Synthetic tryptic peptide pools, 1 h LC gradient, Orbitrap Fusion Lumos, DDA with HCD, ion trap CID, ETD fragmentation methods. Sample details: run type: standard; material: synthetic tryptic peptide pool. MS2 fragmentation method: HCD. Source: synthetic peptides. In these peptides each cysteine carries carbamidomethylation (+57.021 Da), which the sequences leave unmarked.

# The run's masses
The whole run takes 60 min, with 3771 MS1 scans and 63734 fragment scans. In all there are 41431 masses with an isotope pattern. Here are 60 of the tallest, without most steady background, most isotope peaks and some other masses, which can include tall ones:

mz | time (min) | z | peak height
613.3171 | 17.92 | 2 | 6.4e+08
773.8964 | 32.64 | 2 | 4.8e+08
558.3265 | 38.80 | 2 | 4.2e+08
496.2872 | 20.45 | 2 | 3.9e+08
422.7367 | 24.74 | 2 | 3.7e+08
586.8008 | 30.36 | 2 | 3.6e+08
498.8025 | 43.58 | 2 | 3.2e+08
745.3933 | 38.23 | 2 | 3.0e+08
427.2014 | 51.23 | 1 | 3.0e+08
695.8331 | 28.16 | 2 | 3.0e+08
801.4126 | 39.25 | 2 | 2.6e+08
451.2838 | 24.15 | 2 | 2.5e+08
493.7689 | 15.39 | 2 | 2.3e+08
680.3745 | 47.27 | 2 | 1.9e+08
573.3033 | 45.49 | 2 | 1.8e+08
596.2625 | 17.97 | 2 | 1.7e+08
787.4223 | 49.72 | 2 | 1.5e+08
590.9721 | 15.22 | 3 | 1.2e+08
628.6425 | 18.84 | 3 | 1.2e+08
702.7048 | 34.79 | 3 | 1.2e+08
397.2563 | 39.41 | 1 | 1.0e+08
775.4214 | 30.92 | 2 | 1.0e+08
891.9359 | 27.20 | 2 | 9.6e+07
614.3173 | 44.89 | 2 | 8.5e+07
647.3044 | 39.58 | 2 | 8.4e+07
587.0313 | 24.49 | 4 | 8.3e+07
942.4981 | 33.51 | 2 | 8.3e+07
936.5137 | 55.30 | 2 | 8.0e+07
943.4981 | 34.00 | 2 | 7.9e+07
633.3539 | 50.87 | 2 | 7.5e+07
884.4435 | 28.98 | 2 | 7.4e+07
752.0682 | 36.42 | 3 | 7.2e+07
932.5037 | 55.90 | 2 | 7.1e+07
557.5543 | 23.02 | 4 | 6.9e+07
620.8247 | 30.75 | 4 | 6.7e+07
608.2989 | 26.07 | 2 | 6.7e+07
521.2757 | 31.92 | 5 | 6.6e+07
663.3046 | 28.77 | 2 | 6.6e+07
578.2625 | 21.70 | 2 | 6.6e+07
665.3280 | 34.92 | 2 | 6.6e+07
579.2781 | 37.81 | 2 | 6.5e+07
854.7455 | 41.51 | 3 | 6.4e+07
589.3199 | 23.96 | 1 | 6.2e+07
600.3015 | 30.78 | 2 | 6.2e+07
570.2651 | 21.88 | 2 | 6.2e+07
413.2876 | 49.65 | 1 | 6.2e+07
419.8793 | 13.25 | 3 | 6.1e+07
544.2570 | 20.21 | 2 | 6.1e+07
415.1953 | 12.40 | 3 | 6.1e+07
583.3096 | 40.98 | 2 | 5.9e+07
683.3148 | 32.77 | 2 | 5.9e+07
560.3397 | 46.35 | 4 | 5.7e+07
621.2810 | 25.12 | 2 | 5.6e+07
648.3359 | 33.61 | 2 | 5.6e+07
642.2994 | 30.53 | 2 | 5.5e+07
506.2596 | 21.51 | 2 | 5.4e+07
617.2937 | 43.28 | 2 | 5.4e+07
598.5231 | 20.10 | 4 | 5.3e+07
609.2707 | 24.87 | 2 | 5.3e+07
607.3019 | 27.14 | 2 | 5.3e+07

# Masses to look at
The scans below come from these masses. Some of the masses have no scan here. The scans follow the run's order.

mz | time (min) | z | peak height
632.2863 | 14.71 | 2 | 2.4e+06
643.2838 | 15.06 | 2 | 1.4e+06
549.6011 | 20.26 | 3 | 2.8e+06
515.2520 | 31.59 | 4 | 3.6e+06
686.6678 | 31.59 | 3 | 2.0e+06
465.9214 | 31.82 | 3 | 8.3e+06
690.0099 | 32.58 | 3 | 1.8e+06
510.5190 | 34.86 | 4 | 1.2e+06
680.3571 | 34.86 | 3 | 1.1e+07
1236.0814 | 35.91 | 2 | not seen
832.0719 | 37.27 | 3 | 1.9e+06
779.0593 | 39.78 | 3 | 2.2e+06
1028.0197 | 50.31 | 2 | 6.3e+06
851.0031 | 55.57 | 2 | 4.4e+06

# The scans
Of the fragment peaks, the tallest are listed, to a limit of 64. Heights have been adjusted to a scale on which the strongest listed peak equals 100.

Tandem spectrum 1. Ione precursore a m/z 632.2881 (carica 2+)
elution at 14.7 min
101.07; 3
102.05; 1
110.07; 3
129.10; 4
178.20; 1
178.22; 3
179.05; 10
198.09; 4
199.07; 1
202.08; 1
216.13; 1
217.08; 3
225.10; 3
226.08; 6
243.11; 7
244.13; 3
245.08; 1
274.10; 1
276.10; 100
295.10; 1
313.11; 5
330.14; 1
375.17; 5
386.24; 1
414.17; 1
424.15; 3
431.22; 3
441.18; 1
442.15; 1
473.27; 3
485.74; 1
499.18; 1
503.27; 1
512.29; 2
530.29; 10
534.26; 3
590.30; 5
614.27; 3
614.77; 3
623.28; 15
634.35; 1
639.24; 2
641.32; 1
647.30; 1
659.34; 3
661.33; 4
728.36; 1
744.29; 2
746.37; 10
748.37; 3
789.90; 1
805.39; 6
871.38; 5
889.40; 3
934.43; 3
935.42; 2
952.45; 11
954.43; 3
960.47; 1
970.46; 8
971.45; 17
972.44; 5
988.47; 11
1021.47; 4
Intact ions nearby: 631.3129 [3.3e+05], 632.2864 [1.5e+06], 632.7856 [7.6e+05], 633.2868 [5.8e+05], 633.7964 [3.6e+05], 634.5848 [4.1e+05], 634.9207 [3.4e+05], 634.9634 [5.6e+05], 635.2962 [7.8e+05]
Candidate: QNSEGSASKVPC
Chance of being right: 0.99
Also possible: nothing close
Fragment annotation: y1 +C = 179.05; y2 +P = 276.10; y3 +V = 375.17; y4 +K = 503.27; y5 +S = 590.30; y6 +A = 661.33; y7 +S = 748.37; y8 +G = 805.39; y9 +E = 934.43; y10 +S = 1021.47; b2 +QN = 243.11; b3 +S = 330.14; b9 = 889.40; b10 +V = 988.47; b2-H2O = 225.10; b2-NH3 = 226.08; b3-NH3 = 313.11; b4-H2O = 441.18; b4-NH3 = 442.15; b5-NH3 = 499.18; b8-NH3 = 744.29; b9-H2O = 871.38; b10-H2O = 970.46; b10-NH3 = 971.45; b10-H2O^2 = 485.74; b11-H2O^2 = 534.26; a1 = 101.07; a10 = 960.47; precursor-H2O^2 = 623.28; SE-H2O internal = 199.07; NS internal = 202.08; SK internal = 216.13; SE internal = 217.08; SEG internal = 274.10; ASKV internal = 386.24; immonium E = 102.05; y9 M+1 = 935.42; b10-NH3 M+1 = 972.44

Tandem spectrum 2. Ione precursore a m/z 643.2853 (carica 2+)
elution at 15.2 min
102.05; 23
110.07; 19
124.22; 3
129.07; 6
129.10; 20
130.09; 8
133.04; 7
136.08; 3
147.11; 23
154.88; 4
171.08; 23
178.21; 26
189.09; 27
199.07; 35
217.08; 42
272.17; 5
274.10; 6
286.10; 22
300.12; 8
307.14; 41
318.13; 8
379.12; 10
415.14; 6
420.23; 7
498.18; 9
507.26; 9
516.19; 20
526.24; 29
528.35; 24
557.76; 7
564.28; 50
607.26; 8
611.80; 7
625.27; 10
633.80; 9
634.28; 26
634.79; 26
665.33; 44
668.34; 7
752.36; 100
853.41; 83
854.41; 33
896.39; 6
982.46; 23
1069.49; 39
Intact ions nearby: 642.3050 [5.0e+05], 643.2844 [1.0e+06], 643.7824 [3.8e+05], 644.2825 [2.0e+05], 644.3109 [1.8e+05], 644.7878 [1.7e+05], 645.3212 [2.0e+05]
Candidate: ESSETSTGSLCK
Chance of being right: 0.99
Also possible: nothing close
Fragment annotation: y1 +K = 147.11; y2 +C = 307.14; y3 +L = 420.23; y4 +S = 507.26; y5 +G = 564.28; y6 +T = 665.33; y7 +S = 752.36; y8 +T = 853.41; y9 +E = 982.46; y10 +S = 1069.49; b2 +ES = 217.08; y1-H2O = 129.10; y1-NH3 = 130.09; y10-H2O^2 = 526.24; b2-H2O = 199.07; b3-H2O = 286.10; b4-H2O = 415.14; b5-H2O = 516.19; a1 = 102.05; a2 = 189.09; precursor-H2O^2 = 634.28; SET-H2O internal = 300.12; SET internal = 318.13; immonium C(cam) = 133.04; precursor-H2O^2 M+1 = 634.79; y8 M+1 = 854.41

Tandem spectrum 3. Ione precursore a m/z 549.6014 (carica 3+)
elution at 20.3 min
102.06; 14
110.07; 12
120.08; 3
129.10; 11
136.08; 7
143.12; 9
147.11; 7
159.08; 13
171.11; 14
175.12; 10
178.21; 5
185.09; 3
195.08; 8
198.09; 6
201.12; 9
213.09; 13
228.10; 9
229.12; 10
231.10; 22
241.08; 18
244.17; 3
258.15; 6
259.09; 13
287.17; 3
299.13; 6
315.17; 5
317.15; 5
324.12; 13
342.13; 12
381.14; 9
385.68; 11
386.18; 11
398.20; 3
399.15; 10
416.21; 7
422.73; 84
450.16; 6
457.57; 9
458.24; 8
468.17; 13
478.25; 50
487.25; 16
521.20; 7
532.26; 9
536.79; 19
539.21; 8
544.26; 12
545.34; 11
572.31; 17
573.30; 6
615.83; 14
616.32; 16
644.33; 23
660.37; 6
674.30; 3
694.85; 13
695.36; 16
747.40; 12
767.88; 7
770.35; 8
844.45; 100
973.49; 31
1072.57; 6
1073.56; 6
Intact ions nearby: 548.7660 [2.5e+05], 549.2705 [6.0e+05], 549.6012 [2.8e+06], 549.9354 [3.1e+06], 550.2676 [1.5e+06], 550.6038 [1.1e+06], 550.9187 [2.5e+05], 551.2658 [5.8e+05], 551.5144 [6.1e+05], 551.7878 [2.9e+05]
Candidate: EETGSAVEPSDEIKR
Chance of being right: 0.99
Also possible: nothing close
Fragment annotation: y1 +R = 175.12; y4 +EIK = 545.34; y5 +D = 660.37; y6 +S = 747.40; y7 +P = 844.45; y7^2 = 422.73; y8 +E = 973.49; y8^2 = 487.25; y9 +V = 1072.57; y9^2 = 536.79; y10^2 +A = 572.31; y11^2 +S = 615.83; y12^2 +G = 644.33; y13^2 +T = 694.85; b2 +EE = 259.09; b7 = 674.30; y8-H2O^2 = 478.25; b2-H2O = 241.08; b3-H2O = 342.13; b4-H2O = 399.15; a1 = 102.06; a2 = 231.10; AV-CO internal = 143.12; TG internal = 159.08; AV internal = 171.11; PS internal = 185.09; VE-CO internal = 201.12; VE internal = 229.12; SAV internal = 258.15; GSAV internal = 315.17; TGSA internal = 317.15; y11^2 M+1 = 616.32; y13^2 M+1 = 695.36; y9 M+1 = 1073.56

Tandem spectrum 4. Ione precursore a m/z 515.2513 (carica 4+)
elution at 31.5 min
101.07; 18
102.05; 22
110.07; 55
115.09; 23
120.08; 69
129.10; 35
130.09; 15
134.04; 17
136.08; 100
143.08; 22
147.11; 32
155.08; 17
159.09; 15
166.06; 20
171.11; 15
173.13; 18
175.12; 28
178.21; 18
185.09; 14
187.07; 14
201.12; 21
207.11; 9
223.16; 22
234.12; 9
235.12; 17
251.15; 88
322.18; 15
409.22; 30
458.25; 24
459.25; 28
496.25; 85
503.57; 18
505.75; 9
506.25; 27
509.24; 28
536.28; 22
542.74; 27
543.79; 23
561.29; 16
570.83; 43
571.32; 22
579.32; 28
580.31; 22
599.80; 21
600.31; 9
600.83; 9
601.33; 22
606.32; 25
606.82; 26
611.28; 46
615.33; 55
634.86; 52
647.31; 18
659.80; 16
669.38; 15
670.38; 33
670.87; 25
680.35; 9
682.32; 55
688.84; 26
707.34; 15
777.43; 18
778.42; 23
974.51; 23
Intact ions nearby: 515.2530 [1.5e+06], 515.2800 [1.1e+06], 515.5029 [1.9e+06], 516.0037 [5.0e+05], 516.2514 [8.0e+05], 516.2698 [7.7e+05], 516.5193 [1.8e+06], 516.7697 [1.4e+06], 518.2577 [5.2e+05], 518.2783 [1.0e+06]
Candidate: AAYPHLAHLPSAM(ox)ADSSFR
Chance of being right: 0.99
Also possible: nothing close
Fragment annotation: y1 +R = 175.12; y2 +F = 322.18; y3 +S = 409.22; y4 +S = 496.25; y5 +D = 611.28; y6 +A = 682.32; y10^2 = 542.74; b2 +AA = 143.08; b9 = 974.51; b10^2 +P = 536.28; b12^2 +SA = 615.33; b13^2 +M(ox) = 688.84; b12-H2O^2 = 606.32; a2 = 115.09; PS internal = 185.09; AD internal = 187.07; HL-CO internal = 223.16; PH internal = 235.12; HL internal = 251.15; HLAH internal = 459.25; PHLAHL internal = 669.38; immonium H = 110.07; immonium F = 120.08; immonium Y = 136.08; b12-H2O^2 M+1 = 606.82

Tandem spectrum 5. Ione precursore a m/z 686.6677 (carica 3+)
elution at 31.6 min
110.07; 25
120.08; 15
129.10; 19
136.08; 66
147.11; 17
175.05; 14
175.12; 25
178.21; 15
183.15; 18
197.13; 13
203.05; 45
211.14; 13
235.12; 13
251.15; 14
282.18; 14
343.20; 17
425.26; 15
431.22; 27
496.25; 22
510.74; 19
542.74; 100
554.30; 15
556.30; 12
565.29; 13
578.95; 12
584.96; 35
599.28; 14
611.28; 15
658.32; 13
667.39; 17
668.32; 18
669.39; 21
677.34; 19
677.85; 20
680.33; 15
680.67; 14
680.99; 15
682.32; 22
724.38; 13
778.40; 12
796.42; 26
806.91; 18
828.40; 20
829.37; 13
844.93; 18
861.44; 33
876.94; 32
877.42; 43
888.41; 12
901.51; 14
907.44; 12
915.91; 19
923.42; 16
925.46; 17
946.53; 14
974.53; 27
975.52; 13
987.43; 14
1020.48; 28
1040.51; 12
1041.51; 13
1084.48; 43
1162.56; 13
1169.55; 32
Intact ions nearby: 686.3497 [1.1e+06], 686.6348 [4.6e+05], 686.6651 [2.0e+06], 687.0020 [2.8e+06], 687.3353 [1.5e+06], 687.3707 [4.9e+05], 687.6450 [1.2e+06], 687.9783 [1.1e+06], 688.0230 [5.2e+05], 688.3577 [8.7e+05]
Same neutral mass as scan 4, in a different charge state and at about the same time. Shared peaks include that scan's b9, y1, y4, y5, y6 and y10^2.
Candidate: AAYPHLAHLPSAM(ox)ADSSFR
Chance of being right: 0.99
Also possible: nothing close
Fragment annotation: y1 +R = 175.12; y4 +SSF = 496.25; y5 +D = 611.28; y6 +A = 682.32; y7 +M(ox) = 829.37; y9 +SA = 987.43; y10 +P = 1084.48; y10^2 = 542.74; y11^2 +L = 599.28; y15^2 = 828.40; y16^2 +P = 876.94; y16^3 = 584.96; b7 = 724.38; b8 +H = 861.44; b8^2 = 431.22; b9 +L = 974.53; y9-CH4SO = 923.42; y10-CH4SO = 1020.48; y10-CH4SO^2 = 510.74; y16-CH4SO^2 = 844.93; a9 = 946.53; precursor-H2O^3 = 680.67; precursor-NH3^3 = 680.99; LP-CO internal = 183.15; LP internal = 211.14; PH internal = 235.12; HL internal = 251.15; PHLAH internal = 556.30; PHLAHL internal = 669.39; immonium H = 110.07; immonium F = 120.08; immonium Y = 136.08; y16^2 M+1 = 877.42

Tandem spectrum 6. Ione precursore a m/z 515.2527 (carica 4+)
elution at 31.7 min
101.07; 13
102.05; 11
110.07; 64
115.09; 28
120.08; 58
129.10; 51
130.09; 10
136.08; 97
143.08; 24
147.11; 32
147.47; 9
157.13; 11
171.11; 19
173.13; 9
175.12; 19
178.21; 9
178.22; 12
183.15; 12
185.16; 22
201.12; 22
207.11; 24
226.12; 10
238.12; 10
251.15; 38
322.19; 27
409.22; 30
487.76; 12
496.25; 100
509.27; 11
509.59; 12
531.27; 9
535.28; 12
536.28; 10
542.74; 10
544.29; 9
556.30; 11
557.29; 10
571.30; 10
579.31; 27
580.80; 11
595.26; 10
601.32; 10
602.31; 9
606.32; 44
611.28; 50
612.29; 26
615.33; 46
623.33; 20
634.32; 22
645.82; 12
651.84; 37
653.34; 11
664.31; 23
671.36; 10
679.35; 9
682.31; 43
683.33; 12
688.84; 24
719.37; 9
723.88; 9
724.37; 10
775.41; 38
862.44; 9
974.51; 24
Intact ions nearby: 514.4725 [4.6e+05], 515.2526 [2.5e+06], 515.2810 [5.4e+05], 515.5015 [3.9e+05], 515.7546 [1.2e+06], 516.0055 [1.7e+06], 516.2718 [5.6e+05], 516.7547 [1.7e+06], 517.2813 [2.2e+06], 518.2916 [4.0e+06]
Same neutral mass as scan 5, in a different charge state and at about the same time. Shared peaks include scan 5's b7, b9, y1, y4, y5, y6 and y10^2.
Candidate: AAYPHLAHLPSAM(ox)ADSSFR
Chance of being right: 0.99
Also possible: nothing close
Fragment annotation: y1 +R = 175.12; y2 +F = 322.19; y3 +S = 409.22; y4 +S = 496.25; y5 +D = 611.28; y6 +A = 682.31; y10^2 = 542.74; b2 +AA = 143.08; b6 = 653.34; b7 +A = 724.37; b9 +HL = 974.51; b9^2 = 487.76; b12^2 +PSA = 615.33; b13^2 +M(ox) = 688.84; y6-H2O = 664.31; b12-H2O^2 = 606.32; a2 = 115.09; HL internal = 251.15; PHLAH internal = 556.30; immonium H = 110.07; immonium F = 120.08; immonium Y = 136.08; y5 M+1 = 612.29

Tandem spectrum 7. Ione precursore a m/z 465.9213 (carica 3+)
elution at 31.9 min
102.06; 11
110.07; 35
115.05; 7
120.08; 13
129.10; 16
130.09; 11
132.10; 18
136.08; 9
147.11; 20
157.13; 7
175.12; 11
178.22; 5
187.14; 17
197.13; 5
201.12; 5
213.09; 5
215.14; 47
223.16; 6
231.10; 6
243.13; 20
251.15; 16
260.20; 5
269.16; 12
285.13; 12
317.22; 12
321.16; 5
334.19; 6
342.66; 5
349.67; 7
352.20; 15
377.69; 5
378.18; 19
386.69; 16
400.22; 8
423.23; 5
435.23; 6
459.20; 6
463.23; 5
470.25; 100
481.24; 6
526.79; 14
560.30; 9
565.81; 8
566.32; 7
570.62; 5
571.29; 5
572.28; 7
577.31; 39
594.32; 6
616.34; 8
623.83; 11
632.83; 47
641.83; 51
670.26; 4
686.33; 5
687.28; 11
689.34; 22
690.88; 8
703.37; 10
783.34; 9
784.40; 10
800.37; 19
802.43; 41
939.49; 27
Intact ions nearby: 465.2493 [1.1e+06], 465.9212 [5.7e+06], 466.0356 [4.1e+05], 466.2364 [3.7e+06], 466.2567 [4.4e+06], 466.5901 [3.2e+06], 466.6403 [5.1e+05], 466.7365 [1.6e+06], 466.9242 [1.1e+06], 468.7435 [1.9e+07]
Candidate: LETIHLENEGLK
Chance of being right: 0.99
Also possible: nothing close
Fragment annotation: y1 +K = 147.11; y2 +L = 260.20; y3 +G = 317.22; y5 +NE = 560.30; y6 +E = 689.34; y7 +L = 802.43; y8 +H = 939.49; y8^2 = 470.25; y9^2 +I = 526.79; y10^2 +T = 577.31; y11^2 +E = 641.83; b2 +LE = 243.13; b5 +TIH = 594.32; y1-H2O = 129.10; y1-NH3 = 130.09; y11-H2O^2 = 632.83; a2 = 215.14; ET-H2O internal = 213.09; IH-CO internal = 223.16; ET internal = 231.10; IH internal = 251.15; TIH-H2O internal = 334.19; TIH internal = 352.20; ETIH internal = 481.24; immonium E = 102.06; immonium H = 110.07

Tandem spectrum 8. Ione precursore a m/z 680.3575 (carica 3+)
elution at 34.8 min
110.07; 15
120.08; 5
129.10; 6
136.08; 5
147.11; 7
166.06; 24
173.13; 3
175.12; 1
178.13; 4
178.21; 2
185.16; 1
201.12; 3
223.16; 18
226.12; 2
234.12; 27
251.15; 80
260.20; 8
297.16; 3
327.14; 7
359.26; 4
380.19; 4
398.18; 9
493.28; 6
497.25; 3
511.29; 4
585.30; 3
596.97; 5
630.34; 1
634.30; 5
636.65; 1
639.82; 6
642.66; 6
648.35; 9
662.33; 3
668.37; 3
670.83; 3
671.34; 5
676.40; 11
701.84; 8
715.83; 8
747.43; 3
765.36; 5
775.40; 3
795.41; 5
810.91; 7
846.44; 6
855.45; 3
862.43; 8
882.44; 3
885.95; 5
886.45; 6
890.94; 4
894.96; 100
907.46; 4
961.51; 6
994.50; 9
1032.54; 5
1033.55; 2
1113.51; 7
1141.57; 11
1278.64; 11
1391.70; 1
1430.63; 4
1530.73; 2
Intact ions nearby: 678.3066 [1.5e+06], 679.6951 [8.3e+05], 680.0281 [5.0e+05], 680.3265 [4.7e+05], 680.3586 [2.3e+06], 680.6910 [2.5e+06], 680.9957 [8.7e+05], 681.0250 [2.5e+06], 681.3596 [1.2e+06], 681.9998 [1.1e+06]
Candidate: LHPAGATIHFSCAPGYVLK
Chance of being right: 0.99
Also possible: nothing close
Fragment annotation: y1 +K = 147.11; y2 +L = 260.20; y3 +V = 359.26; y6 +PGY = 676.40; y7 +A = 747.43; y8 +C = 907.46; y9 +S = 994.50; y10 +F = 1141.57; y11 +H = 1278.64; y11^2 = 639.82; y12 +I = 1391.70; y15^2 +GAT = 810.91; y16^2 +A = 846.44; y17^2 +P = 894.96; y17^3 = 596.97; y18^3 +H = 642.66; b2 +LH = 251.15; b7 = 648.35; y1-H2O = 129.10; y17-H2O^2 = 885.95; y17-NH3^2 = 886.45; b4-H2O^2 = 201.12; b7-H2O = 630.34; a2 = 223.16; PAG internal = 226.12; PAGA internal = 297.16; PAGATI internal = 511.29; immonium H = 110.07; immonium F = 120.08; immonium Y = 136.08

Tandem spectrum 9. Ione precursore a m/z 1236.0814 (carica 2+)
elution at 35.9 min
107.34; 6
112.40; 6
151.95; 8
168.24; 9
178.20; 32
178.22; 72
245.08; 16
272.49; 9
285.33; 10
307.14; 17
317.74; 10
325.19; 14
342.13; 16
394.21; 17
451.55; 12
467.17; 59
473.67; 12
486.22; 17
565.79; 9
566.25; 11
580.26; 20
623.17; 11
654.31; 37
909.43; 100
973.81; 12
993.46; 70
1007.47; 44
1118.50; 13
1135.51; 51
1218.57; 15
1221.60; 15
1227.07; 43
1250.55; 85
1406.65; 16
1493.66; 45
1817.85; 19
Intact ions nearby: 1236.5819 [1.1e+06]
Candidate: QLDEPAPQVSGVDQGQELLCCK
Chance of being right: 0.90
Also possible: nothing close
Fragment annotation: y2 +CK = 307.14; y3 +C = 467.17; y4 +L = 580.26; y8 = 1007.47; y9 +Q = 1135.51; y10 +D = 1250.55; y12 +GV = 1406.65; y13 +S = 1493.66; y16 +PQV = 1817.85; y16^2 = 909.43; y18^2 +PA = 993.46; b4 = 486.22; b6 +PA = 654.31; b12 = 1221.60; y9-NH3 = 1118.50; b5-NH3 = 566.25; precursor-H2O^2 = 1227.07; DE internal = 245.08; PQV internal = 325.19; DEP internal = 342.13; PAPQ internal = 394.21

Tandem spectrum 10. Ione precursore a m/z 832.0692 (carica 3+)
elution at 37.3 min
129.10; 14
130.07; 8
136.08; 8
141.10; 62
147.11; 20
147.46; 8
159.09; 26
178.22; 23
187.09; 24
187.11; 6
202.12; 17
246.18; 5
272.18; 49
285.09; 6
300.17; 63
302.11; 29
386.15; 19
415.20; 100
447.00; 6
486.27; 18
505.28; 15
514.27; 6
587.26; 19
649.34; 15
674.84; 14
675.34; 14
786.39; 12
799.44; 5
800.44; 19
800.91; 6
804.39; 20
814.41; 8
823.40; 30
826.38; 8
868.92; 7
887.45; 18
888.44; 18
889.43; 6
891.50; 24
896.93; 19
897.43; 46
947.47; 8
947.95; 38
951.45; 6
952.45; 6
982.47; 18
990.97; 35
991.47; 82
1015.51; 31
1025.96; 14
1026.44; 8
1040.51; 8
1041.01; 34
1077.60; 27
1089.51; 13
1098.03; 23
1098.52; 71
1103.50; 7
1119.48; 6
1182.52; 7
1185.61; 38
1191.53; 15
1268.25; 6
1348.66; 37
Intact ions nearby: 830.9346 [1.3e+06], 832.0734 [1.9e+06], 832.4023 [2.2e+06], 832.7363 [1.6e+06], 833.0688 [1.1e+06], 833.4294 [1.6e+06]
Candidate: LWDVSTGQCVYGIQTHTCAAVK
Chance of being right: 0.99
Also possible: nothing close
Fragment annotation: y1 +K = 147.11; y2 +V = 246.18; y6 = 649.34; y7 +H = 786.39; y9 +QT = 1015.51; y11 +GI = 1185.61; y12 +Y = 1348.66; y12^2 = 674.84; y14^2 +CV = 804.39; y16^2 +GQ = 896.93; y17^2 +T = 947.47; y18^2 +S = 990.97; y19^2 +V = 1040.51; y20^2 +D = 1098.03; b2 +LW = 300.17; b3 +D = 415.20; b4 +V = 514.27; b8 = 887.45; b19^2 = 1089.51; y1-H2O = 129.10; y18-NH3^2 = 982.47; y21-NH3^2 = 1182.52; a2 = 272.18; a4 = 486.27; precursor-NH3^3 = 826.38; VS internal = 187.11; WD internal = 302.11; immonium Y = 136.08; immonium W = 159.09; y12^2 M+1 = 675.34; b8 M+1 = 888.44; b8 M+2 = 889.43; y18^2 M+1 = 991.47

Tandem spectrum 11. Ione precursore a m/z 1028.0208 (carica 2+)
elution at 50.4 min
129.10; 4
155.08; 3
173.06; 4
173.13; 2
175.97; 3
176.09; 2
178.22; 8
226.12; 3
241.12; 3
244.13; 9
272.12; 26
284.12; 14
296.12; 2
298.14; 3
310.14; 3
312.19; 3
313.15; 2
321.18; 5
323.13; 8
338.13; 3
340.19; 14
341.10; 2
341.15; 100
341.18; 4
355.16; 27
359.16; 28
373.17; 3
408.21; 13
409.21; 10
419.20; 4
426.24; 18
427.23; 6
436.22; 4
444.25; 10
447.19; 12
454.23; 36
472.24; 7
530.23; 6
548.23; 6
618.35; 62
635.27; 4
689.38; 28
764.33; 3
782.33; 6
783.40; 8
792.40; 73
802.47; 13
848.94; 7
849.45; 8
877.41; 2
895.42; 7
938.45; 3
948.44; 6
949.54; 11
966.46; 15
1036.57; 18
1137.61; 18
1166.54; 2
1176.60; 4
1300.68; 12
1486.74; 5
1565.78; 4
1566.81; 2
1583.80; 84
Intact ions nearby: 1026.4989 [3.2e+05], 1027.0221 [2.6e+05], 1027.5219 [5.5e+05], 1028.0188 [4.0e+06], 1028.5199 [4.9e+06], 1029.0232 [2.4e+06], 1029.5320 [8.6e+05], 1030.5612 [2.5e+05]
Candidate: DGVSIPGEYTSFLAPISSSK
Chance of being right: 0.99
Also possible: nothing close
Fragment annotation: y3 +SSK = 321.18; y4 +S = 408.21; y6 +PI = 618.35; y7 +A = 689.38; y8 +L = 802.47; y9 +F = 949.54; y10 +S = 1036.57; y11 +T = 1137.61; y12 +Y = 1300.68; y14 +GE = 1486.74; y15 +P = 1583.80; y15^2 = 792.40; y16^2 +I = 848.94; b2 +DG = 173.06; b3 +V = 272.12; b4 +S = 359.16; b5 +I = 472.24; y1-H2O = 129.10; y15-H2O = 1565.78; y15-H2O^2 = 783.40; b4-H2O = 341.15; b5-H2O = 454.23; a3 = 244.13; a5 = 444.25; PG internal = 155.08; PGE internal = 284.12; PGEY internal = 447.19; PGEYT internal = 548.23; PGEYTS internal = 635.27; y16^2 M+1 = 849.45

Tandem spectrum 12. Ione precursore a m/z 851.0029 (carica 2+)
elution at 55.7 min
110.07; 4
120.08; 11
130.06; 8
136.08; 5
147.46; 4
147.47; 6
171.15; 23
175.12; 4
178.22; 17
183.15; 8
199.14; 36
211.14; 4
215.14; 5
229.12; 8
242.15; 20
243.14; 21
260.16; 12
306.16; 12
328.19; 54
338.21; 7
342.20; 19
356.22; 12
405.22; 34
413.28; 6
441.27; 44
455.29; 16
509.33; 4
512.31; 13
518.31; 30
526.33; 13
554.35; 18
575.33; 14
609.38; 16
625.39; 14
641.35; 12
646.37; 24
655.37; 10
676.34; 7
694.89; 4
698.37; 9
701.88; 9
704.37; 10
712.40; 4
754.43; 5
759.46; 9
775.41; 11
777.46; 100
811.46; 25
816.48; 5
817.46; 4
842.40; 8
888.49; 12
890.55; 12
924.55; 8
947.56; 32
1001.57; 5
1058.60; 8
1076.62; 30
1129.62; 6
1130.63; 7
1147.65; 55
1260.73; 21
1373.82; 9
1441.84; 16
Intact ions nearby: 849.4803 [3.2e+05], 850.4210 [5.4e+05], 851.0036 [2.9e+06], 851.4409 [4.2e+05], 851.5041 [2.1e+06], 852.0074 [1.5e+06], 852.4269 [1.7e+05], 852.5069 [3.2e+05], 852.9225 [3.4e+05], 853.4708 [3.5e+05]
Candidate: VVELLAEGIPAHVIQL
Chance of being right: 0.99
Also possible: nothing close
Fragment annotation: y2 +QL = 260.16; y5 +HVI = 609.38; y7 +PA = 777.46; y8 +I = 890.55; y9 +G = 947.56; y10 +E = 1076.62; y11 +A = 1147.65; y12 +L = 1260.73; y13 +L = 1373.82; b2 +VV = 199.14; b3 +E = 328.19; b4 +L = 441.27; b5 +L = 554.35; b6 +A = 625.39; b7 +E = 754.43; b8 +G = 811.46; b9 +I = 924.55; b14 = 1441.84; y2-H2O = 242.15; y2-NH3 = 243.14; y3-NH3 = 356.22; y4-NH3 = 455.29; y10-H2O = 1058.60; y11-H2O = 1129.62; y11-NH3 = 1130.63; a2 = 171.15; a4 = 413.28; IP-CO internal = 183.15; IP internal = 211.14; VE internal = 229.12; PAH internal = 306.16; VEL internal = 342.20; PAHV internal = 405.22; PAHVI internal = 518.31; PAHVIQ internal = 646.37; immonium H = 110.07

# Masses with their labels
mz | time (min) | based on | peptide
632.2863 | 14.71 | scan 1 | QNSEGSASKVPC
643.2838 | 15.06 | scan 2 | ESSETSTGSLCK
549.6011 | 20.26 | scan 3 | EETGSAVEPSDEIKR
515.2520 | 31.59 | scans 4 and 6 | AAYPHLAHLPSAM(ox)ADSSFR
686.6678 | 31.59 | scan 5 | AAYPHLAHLPSAM(ox)ADSSFR
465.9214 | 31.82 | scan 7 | LETIHLENEGLK
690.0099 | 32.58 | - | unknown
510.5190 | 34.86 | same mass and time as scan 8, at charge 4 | LHPAGATIHFSCAPGYVLK
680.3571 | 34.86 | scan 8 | LHPAGATIHFSCAPGYVLK
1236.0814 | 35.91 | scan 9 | QLDEPAPQVSGVDQGQELLCCK
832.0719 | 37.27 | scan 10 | LWDVSTGQCVYGIQTHTCAAVK
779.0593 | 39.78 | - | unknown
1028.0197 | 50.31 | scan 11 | DGVSIPGEYTSFLAPISSSK
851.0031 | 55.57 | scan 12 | VVELLAEGIPAHVIQL